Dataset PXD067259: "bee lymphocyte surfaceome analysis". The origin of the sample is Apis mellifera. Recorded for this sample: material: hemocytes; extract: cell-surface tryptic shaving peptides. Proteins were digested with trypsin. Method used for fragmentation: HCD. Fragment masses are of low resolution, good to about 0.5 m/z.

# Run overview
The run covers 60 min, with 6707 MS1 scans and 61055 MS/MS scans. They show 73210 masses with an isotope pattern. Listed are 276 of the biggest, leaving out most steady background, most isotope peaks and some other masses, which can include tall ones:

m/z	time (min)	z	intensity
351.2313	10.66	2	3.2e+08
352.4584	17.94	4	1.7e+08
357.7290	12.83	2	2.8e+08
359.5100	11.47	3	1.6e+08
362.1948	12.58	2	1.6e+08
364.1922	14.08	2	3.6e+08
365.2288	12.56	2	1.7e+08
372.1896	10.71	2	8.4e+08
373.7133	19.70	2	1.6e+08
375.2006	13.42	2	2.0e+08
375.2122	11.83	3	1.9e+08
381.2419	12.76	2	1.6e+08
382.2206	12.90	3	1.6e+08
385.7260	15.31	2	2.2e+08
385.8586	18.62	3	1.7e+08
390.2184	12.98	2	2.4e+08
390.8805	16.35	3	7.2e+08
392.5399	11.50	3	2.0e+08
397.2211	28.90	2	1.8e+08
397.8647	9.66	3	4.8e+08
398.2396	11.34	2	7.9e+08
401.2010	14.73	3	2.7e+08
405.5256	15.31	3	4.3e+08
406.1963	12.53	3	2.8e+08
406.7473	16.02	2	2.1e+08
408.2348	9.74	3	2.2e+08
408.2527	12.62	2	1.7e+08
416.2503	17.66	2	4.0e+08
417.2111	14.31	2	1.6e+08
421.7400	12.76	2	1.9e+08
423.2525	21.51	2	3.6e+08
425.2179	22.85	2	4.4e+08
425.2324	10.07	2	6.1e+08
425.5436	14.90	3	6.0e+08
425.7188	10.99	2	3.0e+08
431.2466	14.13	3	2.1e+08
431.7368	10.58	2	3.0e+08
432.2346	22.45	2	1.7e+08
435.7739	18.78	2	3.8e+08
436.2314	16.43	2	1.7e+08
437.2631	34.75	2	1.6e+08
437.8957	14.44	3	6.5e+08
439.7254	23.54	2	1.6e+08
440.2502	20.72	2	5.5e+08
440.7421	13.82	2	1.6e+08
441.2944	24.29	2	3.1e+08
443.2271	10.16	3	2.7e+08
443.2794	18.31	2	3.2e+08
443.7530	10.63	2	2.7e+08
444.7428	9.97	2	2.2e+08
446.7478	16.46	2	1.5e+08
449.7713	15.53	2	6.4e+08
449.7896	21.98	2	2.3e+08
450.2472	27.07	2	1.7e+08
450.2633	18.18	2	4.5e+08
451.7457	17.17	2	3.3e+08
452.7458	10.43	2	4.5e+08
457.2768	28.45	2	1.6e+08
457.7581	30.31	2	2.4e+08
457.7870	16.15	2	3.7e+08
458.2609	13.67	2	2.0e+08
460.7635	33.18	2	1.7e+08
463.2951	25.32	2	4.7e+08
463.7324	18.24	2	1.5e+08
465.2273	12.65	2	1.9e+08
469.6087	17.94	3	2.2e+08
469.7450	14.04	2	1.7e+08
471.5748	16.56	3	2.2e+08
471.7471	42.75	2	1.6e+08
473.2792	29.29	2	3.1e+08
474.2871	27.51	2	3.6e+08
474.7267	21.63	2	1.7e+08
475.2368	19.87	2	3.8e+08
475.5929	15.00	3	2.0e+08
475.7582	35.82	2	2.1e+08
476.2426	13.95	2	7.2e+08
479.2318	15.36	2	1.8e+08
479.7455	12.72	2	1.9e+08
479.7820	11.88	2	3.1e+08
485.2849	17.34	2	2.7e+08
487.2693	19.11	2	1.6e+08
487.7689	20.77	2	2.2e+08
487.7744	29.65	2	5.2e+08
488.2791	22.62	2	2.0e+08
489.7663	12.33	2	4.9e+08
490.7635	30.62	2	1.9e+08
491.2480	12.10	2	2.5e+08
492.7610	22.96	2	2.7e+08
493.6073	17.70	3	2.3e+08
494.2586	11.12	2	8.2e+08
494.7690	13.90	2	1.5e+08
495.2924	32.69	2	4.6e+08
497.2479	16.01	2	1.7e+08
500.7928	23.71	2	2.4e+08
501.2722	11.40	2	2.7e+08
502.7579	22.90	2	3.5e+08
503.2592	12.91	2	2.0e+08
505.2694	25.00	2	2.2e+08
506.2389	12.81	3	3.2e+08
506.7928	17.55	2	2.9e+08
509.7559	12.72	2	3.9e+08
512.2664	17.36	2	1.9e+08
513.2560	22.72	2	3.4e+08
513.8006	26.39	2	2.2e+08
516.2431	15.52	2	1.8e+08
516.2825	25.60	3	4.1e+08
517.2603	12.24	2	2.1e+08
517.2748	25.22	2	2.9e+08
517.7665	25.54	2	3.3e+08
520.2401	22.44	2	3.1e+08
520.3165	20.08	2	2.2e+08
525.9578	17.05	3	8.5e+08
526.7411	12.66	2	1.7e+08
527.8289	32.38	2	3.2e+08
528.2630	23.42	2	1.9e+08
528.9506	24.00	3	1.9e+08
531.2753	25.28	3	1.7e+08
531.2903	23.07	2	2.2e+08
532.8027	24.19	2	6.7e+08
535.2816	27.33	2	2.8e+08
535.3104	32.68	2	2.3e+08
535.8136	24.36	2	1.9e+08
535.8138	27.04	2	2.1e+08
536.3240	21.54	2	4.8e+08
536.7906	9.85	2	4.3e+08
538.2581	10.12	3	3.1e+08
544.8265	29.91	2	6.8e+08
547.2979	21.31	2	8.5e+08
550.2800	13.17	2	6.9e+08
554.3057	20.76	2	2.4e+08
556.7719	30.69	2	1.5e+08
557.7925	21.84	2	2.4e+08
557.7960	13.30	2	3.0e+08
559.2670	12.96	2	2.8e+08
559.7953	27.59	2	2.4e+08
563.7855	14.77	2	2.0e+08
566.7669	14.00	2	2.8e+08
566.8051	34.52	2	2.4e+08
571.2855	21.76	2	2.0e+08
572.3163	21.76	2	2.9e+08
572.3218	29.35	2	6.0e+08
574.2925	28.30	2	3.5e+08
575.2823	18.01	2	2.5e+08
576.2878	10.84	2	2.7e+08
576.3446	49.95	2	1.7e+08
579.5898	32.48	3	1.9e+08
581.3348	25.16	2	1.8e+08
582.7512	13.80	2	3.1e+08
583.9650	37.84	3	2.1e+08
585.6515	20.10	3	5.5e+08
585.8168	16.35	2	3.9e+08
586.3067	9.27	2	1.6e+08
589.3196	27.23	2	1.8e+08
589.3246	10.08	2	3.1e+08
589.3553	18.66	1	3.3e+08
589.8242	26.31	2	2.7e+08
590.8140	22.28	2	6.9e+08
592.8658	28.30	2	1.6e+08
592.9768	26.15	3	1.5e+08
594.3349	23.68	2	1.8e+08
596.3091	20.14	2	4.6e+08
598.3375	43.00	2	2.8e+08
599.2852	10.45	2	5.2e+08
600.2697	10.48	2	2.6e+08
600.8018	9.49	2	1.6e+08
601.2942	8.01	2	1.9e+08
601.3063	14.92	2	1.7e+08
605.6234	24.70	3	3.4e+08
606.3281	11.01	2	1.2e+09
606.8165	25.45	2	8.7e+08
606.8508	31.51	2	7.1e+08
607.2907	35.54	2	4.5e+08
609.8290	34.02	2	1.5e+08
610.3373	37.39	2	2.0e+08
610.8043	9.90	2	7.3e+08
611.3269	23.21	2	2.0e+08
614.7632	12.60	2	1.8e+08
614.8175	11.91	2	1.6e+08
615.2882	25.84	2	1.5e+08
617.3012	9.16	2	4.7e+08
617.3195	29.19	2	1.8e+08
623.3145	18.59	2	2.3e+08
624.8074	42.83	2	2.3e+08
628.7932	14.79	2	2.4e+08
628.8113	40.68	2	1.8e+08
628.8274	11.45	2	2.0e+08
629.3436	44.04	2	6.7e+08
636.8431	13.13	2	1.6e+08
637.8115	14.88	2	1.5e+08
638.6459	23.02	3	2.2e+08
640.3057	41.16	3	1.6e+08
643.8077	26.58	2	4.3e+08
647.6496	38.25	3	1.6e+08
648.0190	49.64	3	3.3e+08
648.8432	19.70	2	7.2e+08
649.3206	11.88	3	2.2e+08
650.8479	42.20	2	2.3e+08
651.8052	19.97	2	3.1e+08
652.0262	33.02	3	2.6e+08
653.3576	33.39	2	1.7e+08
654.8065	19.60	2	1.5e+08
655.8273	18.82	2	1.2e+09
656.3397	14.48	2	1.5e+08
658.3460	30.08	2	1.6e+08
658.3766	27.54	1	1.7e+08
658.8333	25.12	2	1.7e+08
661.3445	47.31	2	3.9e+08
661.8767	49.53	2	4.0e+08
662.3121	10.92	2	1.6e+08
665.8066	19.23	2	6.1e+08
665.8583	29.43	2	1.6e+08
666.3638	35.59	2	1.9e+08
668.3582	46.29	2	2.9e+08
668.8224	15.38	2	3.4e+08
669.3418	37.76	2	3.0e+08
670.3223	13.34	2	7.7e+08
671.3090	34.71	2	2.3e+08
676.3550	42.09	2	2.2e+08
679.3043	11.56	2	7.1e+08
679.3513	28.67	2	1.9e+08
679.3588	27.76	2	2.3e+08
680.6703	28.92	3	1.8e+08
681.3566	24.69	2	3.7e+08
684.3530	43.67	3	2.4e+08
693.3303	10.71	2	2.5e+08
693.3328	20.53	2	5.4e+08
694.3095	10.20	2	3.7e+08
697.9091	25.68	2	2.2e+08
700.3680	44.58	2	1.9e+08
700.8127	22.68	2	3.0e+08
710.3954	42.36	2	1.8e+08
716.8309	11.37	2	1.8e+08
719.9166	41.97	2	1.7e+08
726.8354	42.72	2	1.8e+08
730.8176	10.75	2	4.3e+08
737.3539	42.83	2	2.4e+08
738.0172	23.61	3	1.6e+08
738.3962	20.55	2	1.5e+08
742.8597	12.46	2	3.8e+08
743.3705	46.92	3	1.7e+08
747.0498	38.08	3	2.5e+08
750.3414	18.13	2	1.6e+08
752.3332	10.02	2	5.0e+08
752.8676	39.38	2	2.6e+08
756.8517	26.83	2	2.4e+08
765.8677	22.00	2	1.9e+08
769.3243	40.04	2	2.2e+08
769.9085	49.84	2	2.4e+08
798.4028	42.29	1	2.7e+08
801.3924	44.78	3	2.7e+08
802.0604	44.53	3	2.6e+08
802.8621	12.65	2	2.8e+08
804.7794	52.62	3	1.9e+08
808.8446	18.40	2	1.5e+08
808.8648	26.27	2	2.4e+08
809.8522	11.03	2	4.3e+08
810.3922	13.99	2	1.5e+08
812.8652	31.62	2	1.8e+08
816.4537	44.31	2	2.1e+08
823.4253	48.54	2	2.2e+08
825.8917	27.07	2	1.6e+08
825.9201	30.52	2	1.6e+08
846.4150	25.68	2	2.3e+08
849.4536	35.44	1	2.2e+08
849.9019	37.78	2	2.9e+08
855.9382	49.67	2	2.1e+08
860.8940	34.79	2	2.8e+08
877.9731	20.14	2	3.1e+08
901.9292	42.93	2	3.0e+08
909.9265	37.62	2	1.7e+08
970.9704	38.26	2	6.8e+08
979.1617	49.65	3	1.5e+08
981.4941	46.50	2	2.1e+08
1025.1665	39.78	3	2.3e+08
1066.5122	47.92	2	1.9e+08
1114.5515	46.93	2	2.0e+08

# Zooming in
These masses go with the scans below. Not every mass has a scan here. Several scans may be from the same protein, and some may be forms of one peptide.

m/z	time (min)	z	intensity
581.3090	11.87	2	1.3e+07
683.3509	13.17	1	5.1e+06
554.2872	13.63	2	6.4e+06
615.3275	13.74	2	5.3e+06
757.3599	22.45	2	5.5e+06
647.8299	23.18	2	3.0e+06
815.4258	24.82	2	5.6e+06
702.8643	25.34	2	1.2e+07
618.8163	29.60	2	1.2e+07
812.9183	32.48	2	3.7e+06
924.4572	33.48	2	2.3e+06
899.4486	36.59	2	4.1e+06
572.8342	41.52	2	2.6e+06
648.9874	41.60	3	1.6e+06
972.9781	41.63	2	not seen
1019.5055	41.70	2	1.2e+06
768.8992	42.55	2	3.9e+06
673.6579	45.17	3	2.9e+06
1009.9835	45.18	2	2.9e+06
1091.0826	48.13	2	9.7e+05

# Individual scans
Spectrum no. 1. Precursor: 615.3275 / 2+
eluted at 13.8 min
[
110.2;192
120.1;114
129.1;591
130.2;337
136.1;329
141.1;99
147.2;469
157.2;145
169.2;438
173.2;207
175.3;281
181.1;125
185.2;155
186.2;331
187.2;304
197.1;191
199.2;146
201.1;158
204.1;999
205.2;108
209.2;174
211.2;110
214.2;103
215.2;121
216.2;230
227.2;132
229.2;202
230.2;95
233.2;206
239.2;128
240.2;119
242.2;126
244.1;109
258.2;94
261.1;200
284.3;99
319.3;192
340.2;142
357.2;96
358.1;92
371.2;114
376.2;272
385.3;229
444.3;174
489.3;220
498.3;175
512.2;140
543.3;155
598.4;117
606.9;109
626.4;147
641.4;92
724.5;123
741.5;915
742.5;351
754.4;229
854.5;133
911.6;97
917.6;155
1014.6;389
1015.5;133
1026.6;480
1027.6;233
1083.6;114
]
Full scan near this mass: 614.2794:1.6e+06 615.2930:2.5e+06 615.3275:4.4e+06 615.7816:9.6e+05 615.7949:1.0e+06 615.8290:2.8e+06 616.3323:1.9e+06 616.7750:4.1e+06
Ion assignments: {"147.2": "y1", "204.1": "y2", "319.3": "y3", "376.2": "y4", "489.3": "y5", "385.3": "b3", "498.3": "b4", "626.4": "b5", "741.5": "b6", "854.5": "b7", "911.6": "b8", "1026.6": "b9", "1083.6": "b10", "186.2": "y2-H2O", "239.2": "b2-NH3", "724.5": "b6-NH3", "129.1": "a1", "598.4": "a5", "742.5": "b6 13C", "1027.6": "b9 13C"}
Proposed sequence: RVEIQDLGDGK
Chance of being right: 99%
Lower-ranked matches: nothing close
Source protein: Filamin-like isoform X1 (LOC409697, A0A7M7L0I8)

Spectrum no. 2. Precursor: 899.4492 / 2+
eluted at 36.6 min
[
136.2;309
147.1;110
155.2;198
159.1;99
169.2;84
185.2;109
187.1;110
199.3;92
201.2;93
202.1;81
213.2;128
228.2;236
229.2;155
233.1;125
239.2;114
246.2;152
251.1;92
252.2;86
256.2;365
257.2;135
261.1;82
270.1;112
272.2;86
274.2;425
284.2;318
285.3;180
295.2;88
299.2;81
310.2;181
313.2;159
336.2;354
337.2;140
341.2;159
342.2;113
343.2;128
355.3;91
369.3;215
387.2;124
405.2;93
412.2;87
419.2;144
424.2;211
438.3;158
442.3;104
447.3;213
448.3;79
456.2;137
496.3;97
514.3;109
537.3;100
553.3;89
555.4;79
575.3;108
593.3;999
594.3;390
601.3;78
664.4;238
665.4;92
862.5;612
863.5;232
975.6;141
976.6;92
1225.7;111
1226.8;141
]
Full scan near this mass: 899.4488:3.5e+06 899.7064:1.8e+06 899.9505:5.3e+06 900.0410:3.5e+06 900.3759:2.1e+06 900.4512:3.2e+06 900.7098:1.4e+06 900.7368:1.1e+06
Ion assignments: {"147.1": "y1", "310.2": "y2", "496.3": "y4", "593.3": "y5", "664.4": "y6", "862.5": "y8", "975.6": "y9", "1225.7": "y11", "274.2": "b3", "387.2": "b4", "575.3": "y5-H2O", "155.2": "b2-H2O", "256.2": "b3-H2O", "369.3": "b4-H2O", "456.2": "b5-H2O", "555.4": "b6-H2O", "246.2": "a3", "136.2": "imm Y", "594.3": "y5 13C", "665.4": "y6 13C", "863.5": "y8 13C", "976.6": "y9 13C"}
Proposed sequence: DGTISVSYLPTAPGEYK
Chance of being right: 99%
Lower-ranked matches: nothing close
Source protein: Filamin-like isoform X1 (LOC409697, A0A7M7L0I8)

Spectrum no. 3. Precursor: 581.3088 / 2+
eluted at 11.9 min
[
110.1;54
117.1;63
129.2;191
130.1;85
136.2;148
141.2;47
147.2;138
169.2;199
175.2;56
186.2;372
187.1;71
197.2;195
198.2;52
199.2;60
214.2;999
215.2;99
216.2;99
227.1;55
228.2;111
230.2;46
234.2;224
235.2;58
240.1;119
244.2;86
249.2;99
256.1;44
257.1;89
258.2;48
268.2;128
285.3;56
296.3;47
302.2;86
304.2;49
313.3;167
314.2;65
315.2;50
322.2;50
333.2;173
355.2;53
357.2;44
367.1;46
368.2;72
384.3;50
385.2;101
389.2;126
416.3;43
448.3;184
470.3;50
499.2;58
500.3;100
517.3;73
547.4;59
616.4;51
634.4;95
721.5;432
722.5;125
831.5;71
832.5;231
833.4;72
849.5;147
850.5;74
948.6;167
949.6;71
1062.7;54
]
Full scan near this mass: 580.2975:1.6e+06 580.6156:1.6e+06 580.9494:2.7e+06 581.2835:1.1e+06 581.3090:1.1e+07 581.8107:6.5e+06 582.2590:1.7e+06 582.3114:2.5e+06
Ion assignments: {"147.2": "y1", "234.2": "y2", "333.2": "y3", "448.3": "y4", "547.4": "y5", "634.4": "y6", "721.5": "y7", "849.5": "y8", "948.6": "y9", "1062.7": "y10", "214.2": "b2", "313.3": "b3", "129.2": "y1-H2O", "216.2": "y2-H2O", "616.4": "y6-H2O", "831.5": "y8-H2O", "832.5": "y8-NH3", "197.2": "b2-NH3", "296.3": "b3-NH3", "186.2": "a2", "285.3": "a3", "722.5": "y7 13C", "833.4": "y8-NH3 13C", "850.5": "y8 13C", "949.6": "y9 13C"}
Proposed sequence: VNVQSSVDVSK
Chance of being right: 99%
Lower-ranked matches: nothing close
Source protein: Filamin-like isoform X1 (LOC409697, A0A7M7L0I8)

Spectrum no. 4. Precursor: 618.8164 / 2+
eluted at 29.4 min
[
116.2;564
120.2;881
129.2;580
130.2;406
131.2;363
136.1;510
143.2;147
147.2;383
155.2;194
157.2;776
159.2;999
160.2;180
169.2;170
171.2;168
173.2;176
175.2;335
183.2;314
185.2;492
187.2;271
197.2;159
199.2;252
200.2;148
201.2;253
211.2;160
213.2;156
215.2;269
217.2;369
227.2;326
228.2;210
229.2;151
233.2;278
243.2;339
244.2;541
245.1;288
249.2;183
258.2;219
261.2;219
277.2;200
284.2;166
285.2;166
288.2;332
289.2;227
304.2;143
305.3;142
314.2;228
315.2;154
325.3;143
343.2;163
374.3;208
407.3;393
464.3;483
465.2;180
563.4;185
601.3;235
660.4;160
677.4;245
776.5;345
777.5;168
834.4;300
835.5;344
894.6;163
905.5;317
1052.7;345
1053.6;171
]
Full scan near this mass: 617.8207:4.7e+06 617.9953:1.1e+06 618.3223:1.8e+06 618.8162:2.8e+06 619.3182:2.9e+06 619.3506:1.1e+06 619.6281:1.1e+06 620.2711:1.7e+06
Ion assignments: {"147.2": "y1", "407.3": "y3", "464.3": "y4", "563.4": "y5", "677.4": "y6", "776.5": "y7", "905.5": "y8", "1052.7": "y9", "185.2": "b2", "129.2": "y1-H2O", "660.4": "y6-NH3", "314.2": "b3-H2O", "157.2": "a2", "304.2": "a3", "120.2": "imm F", "136.1": "imm Y", "465.2": "y4 13C", "777.5": "y7 13C", "1053.6": "y9 13C"}
Proposed sequence: SPFEVNVGPYK
Chance of being right: 99%
Lower-ranked matches: nothing close
Source protein: Filamin-like isoform X1 (LOC409697, A0A7M7L0I8)

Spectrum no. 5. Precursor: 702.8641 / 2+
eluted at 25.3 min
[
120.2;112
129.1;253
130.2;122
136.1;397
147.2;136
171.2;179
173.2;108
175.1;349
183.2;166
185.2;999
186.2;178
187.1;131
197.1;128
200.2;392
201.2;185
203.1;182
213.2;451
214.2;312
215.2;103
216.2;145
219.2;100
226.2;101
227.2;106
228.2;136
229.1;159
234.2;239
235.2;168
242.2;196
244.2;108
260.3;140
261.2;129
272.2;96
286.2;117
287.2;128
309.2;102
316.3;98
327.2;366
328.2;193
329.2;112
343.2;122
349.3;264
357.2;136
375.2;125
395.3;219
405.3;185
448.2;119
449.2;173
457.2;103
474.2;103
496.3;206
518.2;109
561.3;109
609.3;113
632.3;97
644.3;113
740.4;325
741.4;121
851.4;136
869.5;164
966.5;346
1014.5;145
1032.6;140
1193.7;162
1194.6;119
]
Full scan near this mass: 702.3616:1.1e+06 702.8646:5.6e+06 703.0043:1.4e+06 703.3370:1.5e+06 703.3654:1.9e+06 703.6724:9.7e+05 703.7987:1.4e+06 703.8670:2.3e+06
Ion assignments: {"147.2": "y1", "234.2": "y2", "349.3": "y3", "448.2": "y4", "561.3": "y5", "213.2": "b2", "327.2": "b3", "129.1": "y1-H2O", "216.2": "y2-H2O", "309.2": "b3-H2O", "185.2": "a2"}
Proposed sequence: IVNIDSSDIVDSK
Chance of being right: 99%
Lower-ranked matches: nothing close
Source protein: Filamin-like isoform X1 (LOC409697, A0A7M7L0I8)

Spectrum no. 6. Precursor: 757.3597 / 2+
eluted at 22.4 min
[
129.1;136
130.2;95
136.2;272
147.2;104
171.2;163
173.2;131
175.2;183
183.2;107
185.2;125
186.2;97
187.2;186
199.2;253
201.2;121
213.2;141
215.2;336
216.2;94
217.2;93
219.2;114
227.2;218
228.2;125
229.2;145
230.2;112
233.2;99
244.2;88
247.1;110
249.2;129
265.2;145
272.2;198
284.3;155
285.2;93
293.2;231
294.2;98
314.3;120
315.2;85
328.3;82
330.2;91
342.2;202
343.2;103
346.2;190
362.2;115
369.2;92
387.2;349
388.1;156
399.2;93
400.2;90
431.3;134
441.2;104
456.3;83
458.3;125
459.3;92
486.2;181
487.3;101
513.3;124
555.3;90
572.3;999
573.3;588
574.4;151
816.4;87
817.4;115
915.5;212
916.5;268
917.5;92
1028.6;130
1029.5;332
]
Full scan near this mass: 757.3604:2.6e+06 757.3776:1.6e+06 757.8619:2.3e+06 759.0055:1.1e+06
Ion assignments: {"175.2": "y1", "346.2": "y3", "572.3": "y5", "816.4": "y7", "915.5": "y8", "1028.6": "y9", "173.2": "b2", "272.2": "b3", "387.2": "b4", "486.2": "b5", "328.3": "y3-H2O", "369.2": "b4-H2O", "244.2": "a3", "555.3": "y5-NH3 or y10-H2O^2"}
Proposed sequence: GDVDVIVEDPEGNR
Chance of being right: 99%
Lower-ranked matches: nothing close
Source protein: Filamin-like isoform X1 (LOC409697, A0A7M7L0I8)

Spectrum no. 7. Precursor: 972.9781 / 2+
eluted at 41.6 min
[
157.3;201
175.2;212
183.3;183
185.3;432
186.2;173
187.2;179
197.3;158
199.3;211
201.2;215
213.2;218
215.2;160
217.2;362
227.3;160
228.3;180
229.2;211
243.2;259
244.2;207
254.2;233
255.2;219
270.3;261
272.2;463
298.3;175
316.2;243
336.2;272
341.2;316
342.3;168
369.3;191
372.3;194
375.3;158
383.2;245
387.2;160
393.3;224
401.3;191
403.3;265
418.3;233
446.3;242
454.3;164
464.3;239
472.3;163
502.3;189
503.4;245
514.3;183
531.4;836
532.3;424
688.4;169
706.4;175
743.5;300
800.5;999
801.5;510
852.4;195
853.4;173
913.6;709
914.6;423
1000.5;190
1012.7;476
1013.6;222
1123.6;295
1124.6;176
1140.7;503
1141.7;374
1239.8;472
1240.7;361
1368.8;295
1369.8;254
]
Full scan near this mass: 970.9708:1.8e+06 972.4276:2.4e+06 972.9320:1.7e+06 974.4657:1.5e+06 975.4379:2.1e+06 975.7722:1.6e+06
Ion assignments: {"175.2": "y1", "272.2": "y2", "403.3": "y3", "531.4": "y4", "743.5": "y6", "800.5": "y7", "913.6": "y8", "1012.7": "y9", "1140.7": "y10", "1239.8": "y11", "1368.8": "y12", "464.3": "b5", "706.4": "b7", "157.3": "y1-H2O", "254.2": "y2-H2O", "514.3": "y4-NH3", "1123.6": "y10-NH3", "446.3": "b5-H2O", "688.4": "b7-H2O", "801.5": "y7 13C", "914.6": "y8 13C", "1013.6": "y9 13C", "1124.6": "y10-NH3 13C", "1141.7": "y10 13C", "1240.7": "y11 13C", "1369.8": "y12 13C"}
Proposed sequence: AGYGDLEVQVLGPDQMPR
Chance of being right: 99%
Lower-ranked matches: nothing close
Source protein: Filamin-like isoform X1 (LOC409697, A0A7M7L0I8)

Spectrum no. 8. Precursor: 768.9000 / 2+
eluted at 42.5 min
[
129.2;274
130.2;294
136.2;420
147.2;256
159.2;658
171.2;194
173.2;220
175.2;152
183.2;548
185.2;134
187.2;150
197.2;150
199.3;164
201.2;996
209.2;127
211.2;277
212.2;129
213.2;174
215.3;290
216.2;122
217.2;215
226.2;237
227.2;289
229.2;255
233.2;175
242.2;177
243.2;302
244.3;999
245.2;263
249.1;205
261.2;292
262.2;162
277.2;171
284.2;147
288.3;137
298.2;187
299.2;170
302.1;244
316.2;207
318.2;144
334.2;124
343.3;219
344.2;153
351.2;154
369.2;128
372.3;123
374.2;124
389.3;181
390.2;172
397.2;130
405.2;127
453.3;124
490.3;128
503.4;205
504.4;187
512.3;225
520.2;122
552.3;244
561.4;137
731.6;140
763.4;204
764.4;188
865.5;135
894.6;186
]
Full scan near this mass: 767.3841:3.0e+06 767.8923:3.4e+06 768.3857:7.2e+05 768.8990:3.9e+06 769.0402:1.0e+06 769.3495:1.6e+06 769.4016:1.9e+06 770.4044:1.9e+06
Ion assignments: {"147.2": "y1", "244.3": "y2", "343.3": "y3", "490.3": "y4", "561.4": "y5", "731.6": "y7", "894.6": "y8", "229.2": "b2", "129.2": "y1-H2O", "130.2": "y1-NH3", "226.2": "y2-H2O", "227.2": "y2-NH3", "211.2": "b2-H2O", "512.3": "b5-H2O", "201.2": "a2", "136.2": "imm Y"}
Proposed sequence: EVEDGLYAVAFVPK
Chance of being right: 99%
Lower-ranked matches: nothing close
Source protein: Filamin-like isoform X1 (LOC409697, A0A7M7L0I8)

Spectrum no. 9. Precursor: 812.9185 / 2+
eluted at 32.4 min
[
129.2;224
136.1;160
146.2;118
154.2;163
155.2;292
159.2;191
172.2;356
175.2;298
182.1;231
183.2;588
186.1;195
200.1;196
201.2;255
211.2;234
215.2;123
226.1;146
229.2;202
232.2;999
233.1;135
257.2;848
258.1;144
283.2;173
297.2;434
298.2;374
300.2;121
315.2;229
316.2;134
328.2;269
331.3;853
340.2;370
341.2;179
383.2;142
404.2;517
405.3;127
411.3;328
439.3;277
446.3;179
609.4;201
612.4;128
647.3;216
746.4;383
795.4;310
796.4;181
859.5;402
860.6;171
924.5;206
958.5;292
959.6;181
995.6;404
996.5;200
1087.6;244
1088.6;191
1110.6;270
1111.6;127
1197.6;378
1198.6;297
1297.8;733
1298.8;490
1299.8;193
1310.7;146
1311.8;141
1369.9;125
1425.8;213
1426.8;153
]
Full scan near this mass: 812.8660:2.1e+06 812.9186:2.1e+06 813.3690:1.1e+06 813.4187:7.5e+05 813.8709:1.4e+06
Ion assignments: {"175.2": "y1", "232.2": "y2", "404.2": "y4", "647.3": "y6", "746.4": "y7", "859.5": "y8", "958.5": "y9", "1087.6": "y10", "1297.8": "y12", "129.2": "b2", "257.2": "b3", "328.2": "b4", "215.2": "y2-NH3", "229.2": "a3", "300.2": "a4", "405.3": "y4 13C", "860.6": "y8 13C", "959.6": "y9 13C", "1088.6": "y10 13C", "1298.8": "y12 13C"}
Proposed sequence: AGQAPLEVIVQDGDGR
Chance of being right: 99%
Lower-ranked matches: nothing close
Source protein: Filamin-like isoform X1 (LOC409697, A0A7M7L0I8)

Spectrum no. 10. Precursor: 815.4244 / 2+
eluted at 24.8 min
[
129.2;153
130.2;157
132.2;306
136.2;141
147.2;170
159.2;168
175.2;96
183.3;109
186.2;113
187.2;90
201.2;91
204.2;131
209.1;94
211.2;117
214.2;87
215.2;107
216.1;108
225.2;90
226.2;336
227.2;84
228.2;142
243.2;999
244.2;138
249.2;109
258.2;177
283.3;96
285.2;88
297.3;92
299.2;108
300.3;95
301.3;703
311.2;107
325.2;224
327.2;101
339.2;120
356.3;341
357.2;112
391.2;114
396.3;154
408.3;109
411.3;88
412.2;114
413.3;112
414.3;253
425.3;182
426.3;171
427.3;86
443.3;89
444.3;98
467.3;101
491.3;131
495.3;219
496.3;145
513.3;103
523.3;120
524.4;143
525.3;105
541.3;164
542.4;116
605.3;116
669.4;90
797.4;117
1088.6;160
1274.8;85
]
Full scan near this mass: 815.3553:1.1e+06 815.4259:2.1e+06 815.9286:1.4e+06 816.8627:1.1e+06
Ion assignments: {"147.2": "y1", "204.2": "y2", "301.3": "y3", "414.3": "y4", "1274.8": "y13", "243.2": "b2", "356.3": "b3", "443.3": "b4", "129.2": "y1-H2O", "130.2": "y1-NH3", "186.2": "y2-H2O", "283.3": "y3-H2O", "396.3": "y4-H2O", "225.2": "b2-H2O", "226.2": "b2-NH3", "339.2": "b3-NH3", "425.3": "b4-H2O", "669.4": "b7-NH3", "215.2": "a2", "524.4": "b5-H2O or y5-H2O", "542.4": "b5 or y5", "1088.6": "y11 or b11", "357.2": "b3 13C"}
Proposed sequence: NQISVGSSSEVQLPGK
Chance of being right: 99%
Lower-ranked matches: nothing close
Source protein: Filamin-like isoform X1 (LOC409697, A0A7M7L0I8)

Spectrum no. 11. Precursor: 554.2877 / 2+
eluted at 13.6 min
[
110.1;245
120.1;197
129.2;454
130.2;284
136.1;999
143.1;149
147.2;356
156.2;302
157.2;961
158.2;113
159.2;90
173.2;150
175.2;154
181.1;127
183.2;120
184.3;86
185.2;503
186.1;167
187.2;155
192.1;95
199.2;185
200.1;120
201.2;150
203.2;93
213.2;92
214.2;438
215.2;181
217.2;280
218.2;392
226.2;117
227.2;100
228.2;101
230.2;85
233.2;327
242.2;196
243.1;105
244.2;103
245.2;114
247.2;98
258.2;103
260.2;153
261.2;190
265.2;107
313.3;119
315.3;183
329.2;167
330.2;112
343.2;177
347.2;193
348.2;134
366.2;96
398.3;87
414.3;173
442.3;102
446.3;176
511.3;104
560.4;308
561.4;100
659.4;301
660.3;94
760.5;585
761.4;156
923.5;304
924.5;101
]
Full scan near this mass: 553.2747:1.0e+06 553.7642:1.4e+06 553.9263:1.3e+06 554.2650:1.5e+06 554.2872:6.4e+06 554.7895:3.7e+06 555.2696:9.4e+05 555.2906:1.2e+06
Ion assignments: {"147.2": "y1", "218.2": "y2", "347.2": "y3", "446.3": "y4", "560.4": "y5", "659.4": "y6", "760.5": "y7", "923.5": "y8", "185.2": "b2", "348.2": "b3", "129.2": "y1-H2O", "201.2": "y2-NH3", "329.2": "y3-H2O", "157.2": "a2", "136.1": "imm Y", "561.4": "y5 13C", "660.3": "y6 13C", "924.5": "y8 13C"}
Proposed sequence: SPYTVNVEAK
Chance of being right: 99%
Lower-ranked matches: nothing close
Source protein: Filamin-like isoform X1 (LOC409697, A0A7M7L0I8)

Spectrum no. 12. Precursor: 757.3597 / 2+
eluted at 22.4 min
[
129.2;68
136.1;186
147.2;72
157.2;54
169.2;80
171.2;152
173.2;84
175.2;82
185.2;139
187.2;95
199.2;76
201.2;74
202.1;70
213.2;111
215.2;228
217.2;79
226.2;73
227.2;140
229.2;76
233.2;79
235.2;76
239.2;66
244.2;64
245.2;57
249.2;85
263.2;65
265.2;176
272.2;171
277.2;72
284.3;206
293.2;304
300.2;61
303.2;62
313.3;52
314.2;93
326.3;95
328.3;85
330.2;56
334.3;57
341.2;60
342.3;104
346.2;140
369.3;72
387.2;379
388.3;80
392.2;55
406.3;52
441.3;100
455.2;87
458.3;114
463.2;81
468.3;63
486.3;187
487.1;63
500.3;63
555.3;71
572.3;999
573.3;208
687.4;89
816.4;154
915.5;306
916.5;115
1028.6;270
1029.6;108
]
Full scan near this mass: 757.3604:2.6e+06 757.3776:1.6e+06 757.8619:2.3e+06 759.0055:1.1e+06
Same precursor as scan 6 and at about the same time. Shared peaks include scan 6's b4, b5, y1, y3, y5, y7, y8 and y9.
Ion assignments: {"175.2": "y1", "346.2": "y3", "572.3": "y5", "687.4": "y6", "816.4": "y7", "915.5": "y8", "1028.6": "y9", "173.2": "b2", "272.2": "b3", "387.2": "b4", "486.3": "b5", "157.2": "y1-H2O", "328.3": "y3-H2O", "555.3": "y5-NH3", "369.3": "b4-H2O", "468.3": "b5-H2O", "244.2": "a3", "388.3": "b4 13C", "487.1": "b5 13C", "573.3": "y5 13C", "916.5": "y8 13C", "1029.6": "y9 13C"}
Proposed sequence: GDVDVIVEDPEGNR
Chance of being right: 99%
Lower-ranked matches: nothing close
Source protein: Filamin-like isoform X1 (LOC409697, A0A7M7L0I8)

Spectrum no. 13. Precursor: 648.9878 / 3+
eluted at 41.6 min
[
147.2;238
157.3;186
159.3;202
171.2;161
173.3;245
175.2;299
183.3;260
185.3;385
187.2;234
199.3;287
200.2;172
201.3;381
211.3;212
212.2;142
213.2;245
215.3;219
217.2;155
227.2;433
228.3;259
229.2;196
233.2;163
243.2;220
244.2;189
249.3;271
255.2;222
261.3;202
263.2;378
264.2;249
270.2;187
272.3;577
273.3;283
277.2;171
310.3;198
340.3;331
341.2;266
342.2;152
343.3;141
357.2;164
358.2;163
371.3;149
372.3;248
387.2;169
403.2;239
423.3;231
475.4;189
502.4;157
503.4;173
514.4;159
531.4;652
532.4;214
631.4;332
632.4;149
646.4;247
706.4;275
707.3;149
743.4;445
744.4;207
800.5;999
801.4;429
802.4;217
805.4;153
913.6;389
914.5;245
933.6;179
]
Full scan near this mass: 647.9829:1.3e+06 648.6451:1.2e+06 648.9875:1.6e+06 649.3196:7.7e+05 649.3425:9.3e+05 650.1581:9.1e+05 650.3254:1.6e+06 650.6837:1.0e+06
Same neutral mass as scan 7, in a different charge state and at about the same time. Shared peaks include scan 7's b7, y1, y2, y3, y4, y6, y7 and y8.
Ion assignments: {"175.2": "y1", "272.3": "y2", "403.2": "y3", "531.4": "y4", "646.4": "y5", "743.4": "y6", "372.3": "y6^2", "800.5": "y7", "913.6": "y8", "706.4": "b7", "805.4": "b8", "933.6": "b9", "255.2": "y2-NH3", "532.4": "y4 13C", "707.3": "b7 13C", "744.4": "y6 13C", "801.4": "y7 13C", "914.5": "y8 13C"}
Proposed sequence: AGYGDLEVQVLGPDQMPR
Chance of being right: 99%
Lower-ranked matches: nothing close
Source protein: Filamin-like isoform X1 (LOC409697, A0A7M7L0I8)

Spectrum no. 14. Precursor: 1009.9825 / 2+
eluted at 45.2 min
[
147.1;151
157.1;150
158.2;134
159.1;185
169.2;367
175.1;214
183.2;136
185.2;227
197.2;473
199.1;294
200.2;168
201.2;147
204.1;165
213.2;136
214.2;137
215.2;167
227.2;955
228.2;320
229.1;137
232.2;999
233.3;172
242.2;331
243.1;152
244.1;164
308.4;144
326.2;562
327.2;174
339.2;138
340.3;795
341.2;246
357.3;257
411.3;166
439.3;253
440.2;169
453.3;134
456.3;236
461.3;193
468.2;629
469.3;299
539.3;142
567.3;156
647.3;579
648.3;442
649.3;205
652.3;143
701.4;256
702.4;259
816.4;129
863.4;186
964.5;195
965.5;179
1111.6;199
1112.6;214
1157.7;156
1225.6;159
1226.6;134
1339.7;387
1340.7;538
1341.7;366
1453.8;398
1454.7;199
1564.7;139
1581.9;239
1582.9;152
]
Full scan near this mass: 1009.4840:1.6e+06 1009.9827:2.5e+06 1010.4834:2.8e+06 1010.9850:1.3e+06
Ion assignments: {"175.1": "y1", "232.2": "y2", "461.3": "y4", "647.3": "y5", "863.4": "y7", "964.5": "y8", "1111.6": "y9", "1225.6": "y10", "1339.7": "y11", "197.2": "b2", "326.2": "b3", "439.3": "b4", "567.3": "b5", "157.1": "y1-H2O", "214.2": "y2-H2O", "215.2": "y2-NH3", "169.2": "a2", "411.3": "a4", "539.3": "a5", "652.3": "a6", "159.1": "imm W", "1226.6": "y10 13C"}
Proposed sequence: VPELQINNFTTDWNDGR
Chance of being right: 99%
Lower-ranked matches: nothing close
Source protein: Filamin-like isoform X1 (LOC409697, A0A7M7L0I8)

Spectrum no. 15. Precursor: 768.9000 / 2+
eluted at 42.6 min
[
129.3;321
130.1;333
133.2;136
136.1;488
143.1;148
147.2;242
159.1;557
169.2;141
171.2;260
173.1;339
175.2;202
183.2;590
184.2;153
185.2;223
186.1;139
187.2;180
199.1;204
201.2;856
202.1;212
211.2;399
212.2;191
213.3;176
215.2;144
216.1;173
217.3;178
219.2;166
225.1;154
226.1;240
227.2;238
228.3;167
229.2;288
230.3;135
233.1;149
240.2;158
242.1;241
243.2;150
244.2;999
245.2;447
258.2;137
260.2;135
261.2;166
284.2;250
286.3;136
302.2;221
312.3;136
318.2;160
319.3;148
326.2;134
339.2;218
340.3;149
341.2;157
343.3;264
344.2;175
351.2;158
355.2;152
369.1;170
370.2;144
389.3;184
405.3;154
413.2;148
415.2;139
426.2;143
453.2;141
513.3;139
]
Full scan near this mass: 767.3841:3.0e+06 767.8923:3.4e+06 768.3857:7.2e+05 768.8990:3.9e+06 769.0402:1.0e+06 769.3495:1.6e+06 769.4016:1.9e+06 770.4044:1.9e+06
Same precursor as scan 8 and at about the same time. Recurring here: that scan's b2, y1, y2 and y3.
Ion assignments: {"147.2": "y1", "244.2": "y2", "343.3": "y3", "229.2": "b2", "129.3": "y1-H2O", "211.2": "b2-H2O", "201.2": "a2", "136.1": "imm Y"}
Proposed sequence: EVEDGLYAVAFVPK
Chance of being right: 90%
Lower-ranked matches: nothing close
Source protein: Filamin-like isoform X1 (LOC409697, A0A7M7L0I8)

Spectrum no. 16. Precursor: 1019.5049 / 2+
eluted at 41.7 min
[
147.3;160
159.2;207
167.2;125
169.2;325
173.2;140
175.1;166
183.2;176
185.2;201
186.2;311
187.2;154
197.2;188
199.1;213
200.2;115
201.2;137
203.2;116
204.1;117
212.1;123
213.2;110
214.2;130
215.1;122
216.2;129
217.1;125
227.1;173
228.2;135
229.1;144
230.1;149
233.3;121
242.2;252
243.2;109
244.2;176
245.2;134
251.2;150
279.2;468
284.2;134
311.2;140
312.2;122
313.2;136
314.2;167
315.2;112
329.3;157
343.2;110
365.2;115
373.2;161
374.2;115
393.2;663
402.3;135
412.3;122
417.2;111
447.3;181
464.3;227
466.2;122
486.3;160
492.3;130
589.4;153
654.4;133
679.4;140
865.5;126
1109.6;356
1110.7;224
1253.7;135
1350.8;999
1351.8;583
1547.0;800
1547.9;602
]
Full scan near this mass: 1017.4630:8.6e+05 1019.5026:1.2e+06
Ion assignments: {"175.1": "y1", "466.2": "y3", "679.4": "y5", "865.5": "y7", "1109.6": "y9", "1253.7": "y11", "1350.8": "y12", "1547.0": "y14", "279.2": "b2", "393.2": "b3", "492.3": "b4", "589.4": "b5", "251.2": "a2", "365.2": "a3", "464.3": "a4", "1110.7": "y9 13C", "1351.8": "y12 13C", "1547.9": "y14 13C"}
Proposed sequence: YDNVPVPGSPFSVNVQYR
Chance of being right: 99%
Lower-ranked matches: nothing close
Source protein: Filamin-like isoform X1 (LOC409697, A0A7M7L0I8)

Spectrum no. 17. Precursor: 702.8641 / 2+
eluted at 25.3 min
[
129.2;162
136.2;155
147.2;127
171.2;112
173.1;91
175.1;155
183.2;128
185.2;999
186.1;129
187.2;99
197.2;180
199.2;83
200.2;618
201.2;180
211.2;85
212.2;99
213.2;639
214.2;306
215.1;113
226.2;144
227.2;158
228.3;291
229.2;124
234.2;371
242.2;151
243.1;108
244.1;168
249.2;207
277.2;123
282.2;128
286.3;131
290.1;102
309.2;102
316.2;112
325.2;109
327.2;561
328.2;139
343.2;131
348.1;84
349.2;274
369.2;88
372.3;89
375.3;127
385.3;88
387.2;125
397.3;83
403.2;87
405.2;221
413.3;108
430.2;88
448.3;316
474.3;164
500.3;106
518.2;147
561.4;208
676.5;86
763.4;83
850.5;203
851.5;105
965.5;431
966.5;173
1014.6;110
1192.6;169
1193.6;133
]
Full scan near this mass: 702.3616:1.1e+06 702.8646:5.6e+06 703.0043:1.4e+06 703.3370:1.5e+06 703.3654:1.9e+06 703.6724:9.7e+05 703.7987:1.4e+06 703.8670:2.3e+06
Same precursor as scan 5 and at about the same time. The peaks in common include scan 5's b2, b3, y1, y2, y3, y4 and y5.
Ion assignments: {"147.2": "y1", "234.2": "y2", "349.2": "y3", "448.3": "y4", "561.4": "y5", "676.5": "y6", "763.4": "y7", "850.5": "y8", "965.5": "y9", "1192.6": "y11", "213.2": "b2", "327.2": "b3", "129.2": "y1-H2O", "309.2": "b3-H2O", "185.2": "a2", "851.5": "y8 13C", "966.5": "y9 13C", "1193.6": "y11 13C"}
Proposed sequence: IVNIDSSDIVDSK
Chance of being right: 99%
Lower-ranked matches: nothing close
Source protein: Filamin-like isoform X1 (LOC409697, A0A7M7L0I8)

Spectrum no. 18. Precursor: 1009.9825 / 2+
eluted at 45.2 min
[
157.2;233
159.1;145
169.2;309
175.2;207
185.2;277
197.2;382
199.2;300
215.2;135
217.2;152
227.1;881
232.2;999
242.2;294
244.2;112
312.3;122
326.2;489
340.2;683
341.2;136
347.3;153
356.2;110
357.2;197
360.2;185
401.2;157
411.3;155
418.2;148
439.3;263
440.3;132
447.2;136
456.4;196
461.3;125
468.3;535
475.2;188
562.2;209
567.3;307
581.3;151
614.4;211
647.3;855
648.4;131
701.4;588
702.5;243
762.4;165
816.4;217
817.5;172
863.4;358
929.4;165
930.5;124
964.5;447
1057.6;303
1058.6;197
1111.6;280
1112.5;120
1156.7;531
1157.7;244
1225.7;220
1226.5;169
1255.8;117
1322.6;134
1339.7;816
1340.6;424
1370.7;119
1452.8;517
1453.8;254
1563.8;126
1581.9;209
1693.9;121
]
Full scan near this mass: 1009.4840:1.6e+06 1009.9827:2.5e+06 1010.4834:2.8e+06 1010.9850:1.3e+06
Same precursor as scan 14 and at about the same time. The peaks in common include scan 14's y2, y4, y5, y7, y8, y9, y10 and y11.
Ion assignments: {"175.2": "y1", "232.2": "y2", "347.3": "y3", "461.3": "y4", "647.3": "y5", "762.4": "y6", "863.4": "y7", "964.5": "y8", "1111.6": "y9", "1225.7": "y10", "1339.7": "y11", "1452.8": "y12", "1693.9": "y14", "197.2": "b2", "326.2": "b3", "439.3": "b4", "567.3": "b5", "1156.7": "b10", "157.2": "y1-H2O", "215.2": "y2-NH3", "1322.6": "y11-NH3", "1563.8": "y13-NH3", "169.2": "a2", "411.3": "a4", "159.1": "imm W", "648.4": "y5 13C", "1112.5": "y9 13C", "1157.7": "b10 13C", "1226.5": "y10 13C", "1340.6": "y11 13C", "1453.8": "y12 13C"}
Proposed sequence: VPELQINNFTTDWNDGR
Chance of being right: 99%
Lower-ranked matches: nothing close
Source protein: Filamin-like isoform X1 (LOC409697, A0A7M7L0I8)

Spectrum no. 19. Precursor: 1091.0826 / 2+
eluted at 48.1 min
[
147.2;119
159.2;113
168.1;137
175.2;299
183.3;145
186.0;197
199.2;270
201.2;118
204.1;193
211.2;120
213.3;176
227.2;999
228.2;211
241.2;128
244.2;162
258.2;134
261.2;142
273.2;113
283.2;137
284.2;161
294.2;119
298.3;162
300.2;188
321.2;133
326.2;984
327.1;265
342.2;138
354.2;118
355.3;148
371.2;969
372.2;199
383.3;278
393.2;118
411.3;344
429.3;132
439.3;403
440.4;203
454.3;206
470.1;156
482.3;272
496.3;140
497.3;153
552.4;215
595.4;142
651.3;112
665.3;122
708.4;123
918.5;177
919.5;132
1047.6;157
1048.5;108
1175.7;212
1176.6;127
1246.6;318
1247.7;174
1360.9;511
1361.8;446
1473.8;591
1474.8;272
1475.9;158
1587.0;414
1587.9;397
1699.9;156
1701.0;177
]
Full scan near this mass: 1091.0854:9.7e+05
Ion assignments: {"175.2": "y1", "371.2": "y3", "918.5": "y8", "1047.6": "y9", "1175.7": "y10", "1246.6": "y11", "1360.9": "y12", "1473.8": "y13", "1587.0": "y14", "1699.9": "y15", "383.3": "b4", "482.3": "b5", "595.4": "b6", "708.4": "b7", "354.2": "y3-NH3", "355.3": "a4", "454.3": "a5", "372.2": "y3 13C", "919.5": "y8 13C", "1048.5": "y9 13C", "1176.6": "y10 13C", "1247.7": "y11 13C", "1361.8": "y12 13C", "1474.8": "y13 13C", "1587.9": "y14 13C", "1701.0": "y15 13C"}
Proposed sequence: GVPEVIILNAQESETMVPVR
Chance of being right: 99%
Lower-ranked matches: nothing close
Source protein: Filamin-like isoform X1 (LOC409697, A0A7M7L0I8)

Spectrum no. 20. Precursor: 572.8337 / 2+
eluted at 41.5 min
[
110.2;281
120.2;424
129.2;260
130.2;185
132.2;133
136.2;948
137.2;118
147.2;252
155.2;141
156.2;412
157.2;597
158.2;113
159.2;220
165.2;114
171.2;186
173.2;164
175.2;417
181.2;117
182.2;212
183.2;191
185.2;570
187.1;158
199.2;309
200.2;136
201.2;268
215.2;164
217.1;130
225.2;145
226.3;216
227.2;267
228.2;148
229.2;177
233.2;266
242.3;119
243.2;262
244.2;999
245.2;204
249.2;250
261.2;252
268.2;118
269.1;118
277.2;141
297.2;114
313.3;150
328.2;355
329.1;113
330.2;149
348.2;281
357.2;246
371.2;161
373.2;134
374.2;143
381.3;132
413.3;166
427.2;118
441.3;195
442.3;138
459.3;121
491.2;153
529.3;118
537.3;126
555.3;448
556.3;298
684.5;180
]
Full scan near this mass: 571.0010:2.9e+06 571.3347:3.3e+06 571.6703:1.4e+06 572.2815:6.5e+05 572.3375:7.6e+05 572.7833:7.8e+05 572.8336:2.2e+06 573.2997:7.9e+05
Ion assignments: {"147.2": "y1", "244.2": "y2", "357.2": "y3", "684.5": "y6", "185.2": "b2", "348.2": "b3", "129.2": "y1-H2O", "227.2": "y2-NH3", "330.2": "b3-H2O", "157.2": "a2", "136.2": "imm Y"}
Proposed sequence: SPYIVDILPK
Chance of being right: 99%
Lower-ranked matches: nothing close
Source protein: Filamin-like isoform X1 (LOC409697, A0A7M7L0I8)

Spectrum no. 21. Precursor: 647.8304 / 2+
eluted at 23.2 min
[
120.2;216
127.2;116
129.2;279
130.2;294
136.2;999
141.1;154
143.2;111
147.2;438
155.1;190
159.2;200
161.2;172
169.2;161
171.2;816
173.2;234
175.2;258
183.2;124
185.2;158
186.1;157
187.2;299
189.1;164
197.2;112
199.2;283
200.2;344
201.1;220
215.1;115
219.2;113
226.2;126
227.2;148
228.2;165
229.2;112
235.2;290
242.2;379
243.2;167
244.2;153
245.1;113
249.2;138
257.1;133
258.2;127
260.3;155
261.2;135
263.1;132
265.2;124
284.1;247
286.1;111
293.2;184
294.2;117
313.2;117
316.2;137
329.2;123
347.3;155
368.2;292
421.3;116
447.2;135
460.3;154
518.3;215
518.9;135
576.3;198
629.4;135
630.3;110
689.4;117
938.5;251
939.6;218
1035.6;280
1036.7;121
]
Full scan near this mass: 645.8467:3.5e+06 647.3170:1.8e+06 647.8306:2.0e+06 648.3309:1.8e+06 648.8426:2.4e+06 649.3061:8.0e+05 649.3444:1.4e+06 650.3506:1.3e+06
Ion assignments: {"147.2": "y1", "347.3": "y3", "460.3": "y4", "938.5": "y8", "189.1": "b2", "129.2": "y1-H2O", "130.2": "y1-NH3", "171.2": "b2-H2O", "161.2": "a2", "242.2": "b3-H2O or y2-H2O", "260.3": "y2 or b3", "329.2": "a4 or y3-H2O", "1035.6": "y9 or b10", "136.2": "imm Y"}
Proposed sequence: TSAPGEYEISIK
Chance of being right: 99%
Lower-ranked matches: nothing close
Source protein: Filamin-like isoform X1 (LOC409697, A0A7M7L0I8)

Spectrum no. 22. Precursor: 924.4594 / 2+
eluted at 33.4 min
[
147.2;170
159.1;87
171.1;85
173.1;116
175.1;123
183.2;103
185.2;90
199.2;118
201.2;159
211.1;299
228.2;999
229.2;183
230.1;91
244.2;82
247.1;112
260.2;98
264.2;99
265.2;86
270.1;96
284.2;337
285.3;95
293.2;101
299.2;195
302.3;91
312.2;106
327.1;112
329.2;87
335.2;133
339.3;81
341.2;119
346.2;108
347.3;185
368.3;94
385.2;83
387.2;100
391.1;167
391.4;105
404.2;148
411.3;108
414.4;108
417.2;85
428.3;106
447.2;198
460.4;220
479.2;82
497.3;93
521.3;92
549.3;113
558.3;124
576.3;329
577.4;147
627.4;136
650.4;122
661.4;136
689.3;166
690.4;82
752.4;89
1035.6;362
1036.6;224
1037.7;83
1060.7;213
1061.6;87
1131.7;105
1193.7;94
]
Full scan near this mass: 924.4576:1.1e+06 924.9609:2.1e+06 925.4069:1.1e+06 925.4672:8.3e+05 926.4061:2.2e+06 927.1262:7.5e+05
Relative to scan 21, the neutral mass is about 553.26 Da heavier. The peaks in common include scan 21's y1, y3 and y4.
Ion assignments: {"147.2": "y1", "260.2": "y2", "347.3": "y3", "460.4": "y4", "752.4": "y6", "1035.6": "y9", "1193.7": "y11", "228.2": "b2", "329.2": "y3-H2O", "211.1": "b2-NH3", "627.4": "a5", "1036.6": "y9 13C"}
Proposed sequence: VQYYTSAPGEYEISIK
Chance of being right: 99%
Lower-ranked matches: nothing close
Source protein: Filamin-like isoform X1 (LOC409697, A0A7M7L0I8)

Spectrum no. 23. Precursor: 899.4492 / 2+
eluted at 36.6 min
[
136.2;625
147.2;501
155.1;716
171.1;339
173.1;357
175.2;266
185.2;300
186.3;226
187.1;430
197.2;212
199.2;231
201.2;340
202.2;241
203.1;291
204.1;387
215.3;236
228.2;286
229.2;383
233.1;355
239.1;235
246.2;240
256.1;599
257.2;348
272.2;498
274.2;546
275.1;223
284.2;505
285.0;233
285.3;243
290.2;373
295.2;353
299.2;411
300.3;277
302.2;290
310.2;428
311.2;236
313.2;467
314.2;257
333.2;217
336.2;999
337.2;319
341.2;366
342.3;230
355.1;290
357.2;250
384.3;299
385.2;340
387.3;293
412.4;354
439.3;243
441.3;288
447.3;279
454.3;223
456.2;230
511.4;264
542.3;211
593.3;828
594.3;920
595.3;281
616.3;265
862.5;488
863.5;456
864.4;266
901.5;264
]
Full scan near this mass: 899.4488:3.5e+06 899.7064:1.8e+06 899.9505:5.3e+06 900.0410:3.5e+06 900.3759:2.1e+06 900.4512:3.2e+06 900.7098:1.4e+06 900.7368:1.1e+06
The same precursor as scan 2 and at about the same time. Shared peaks include that scan's b3, b4, y1, y2, y5 and y8.
Ion assignments: {"147.2": "y1", "310.2": "y2", "439.3": "y3", "593.3": "y5", "862.5": "y8", "173.1": "b2", "274.2": "b3", "387.3": "b4", "155.1": "b2-H2O", "256.1": "b3-H2O", "456.2": "b5-H2O", "246.2": "a3", "136.2": "imm Y"}
Proposed sequence: DGTISVSYLPTAPGEYK
Chance of being right: 99%
Lower-ranked matches: nothing close
Source protein: Filamin-like isoform X1 (LOC409697, A0A7M7L0I8)

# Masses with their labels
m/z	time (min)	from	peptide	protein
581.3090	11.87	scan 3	VNVQSSVDVSK	Filamin-like isoform X1 (A0A7M7L0I8)
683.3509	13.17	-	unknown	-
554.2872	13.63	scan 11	SPYTVNVEAK	Filamin-like isoform X1 (A0A7M7L0I8)
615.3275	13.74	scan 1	RVEIQDLGDGK	Filamin-like isoform X1 (A0A7M7L0I8)
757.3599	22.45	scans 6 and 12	GDVDVIVEDPEGNR	Filamin-like isoform X1 (A0A7M7L0I8)
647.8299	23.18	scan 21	TSAPGEYEISIK	Filamin-like isoform X1 (A0A7M7L0I8)
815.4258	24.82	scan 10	NQISVGSSSEVQLPGK	Filamin-like isoform X1 (A0A7M7L0I8)
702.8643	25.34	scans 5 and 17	IVNIDSSDIVDSK	Filamin-like isoform X1 (A0A7M7L0I8)
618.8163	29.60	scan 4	SPFEVNVGPYK	Filamin-like isoform X1 (A0A7M7L0I8)
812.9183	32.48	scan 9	AGQAPLEVIVQDGDGR	Filamin-like isoform X1 (A0A7M7L0I8)
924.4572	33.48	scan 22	VQYYTSAPGEYEISIK	Filamin-like isoform X1 (A0A7M7L0I8)
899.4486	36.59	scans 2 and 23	DGTISVSYLPTAPGEYK	Filamin-like isoform X1 (A0A7M7L0I8)
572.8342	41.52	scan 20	SPYIVDILPK	Filamin-like isoform X1 (A0A7M7L0I8)
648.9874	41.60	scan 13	AGYGDLEVQVLGPDQMPR	Filamin-like isoform X1 (A0A7M7L0I8)
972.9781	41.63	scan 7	AGYGDLEVQVLGPDQMPR	Filamin-like isoform X1 (A0A7M7L0I8)
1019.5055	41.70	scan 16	YDNVPVPGSPFSVNVQYR	Filamin-like isoform X1 (A0A7M7L0I8)
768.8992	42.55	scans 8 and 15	EVEDGLYAVAFVPK	Filamin-like isoform X1 (A0A7M7L0I8)
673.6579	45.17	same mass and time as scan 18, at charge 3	VPELQINNFTTDWNDGR	Filamin-like isoform X1 (A0A7M7L0I8)
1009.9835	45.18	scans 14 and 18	VPELQINNFTTDWNDGR	Filamin-like isoform X1 (A0A7M7L0I8)
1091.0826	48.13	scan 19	GVPEVIILNAQESETMVPVR	Filamin-like isoform X1 (A0A7M7L0I8)

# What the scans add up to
- Scans 1, 2, 3, 4, 5, 6, 7, 8, 9, 10, 11, 12, 13, 14, 15, 16, 17, 18, 19, 20, 21, 22 and 23: 17 peptides of Filamin-like isoform X1 (LOC409697, A0A7M7L0I8). These scans cover residues 120-132, 177-193, 316-329, 370-379, 416-435, 568-578, 659-668, 701-716, 856-866, 1133-1150, 1210-1225, 1371-1399, 1703-1719, 1746-1761 and 1981-1994 of its 2432 residues.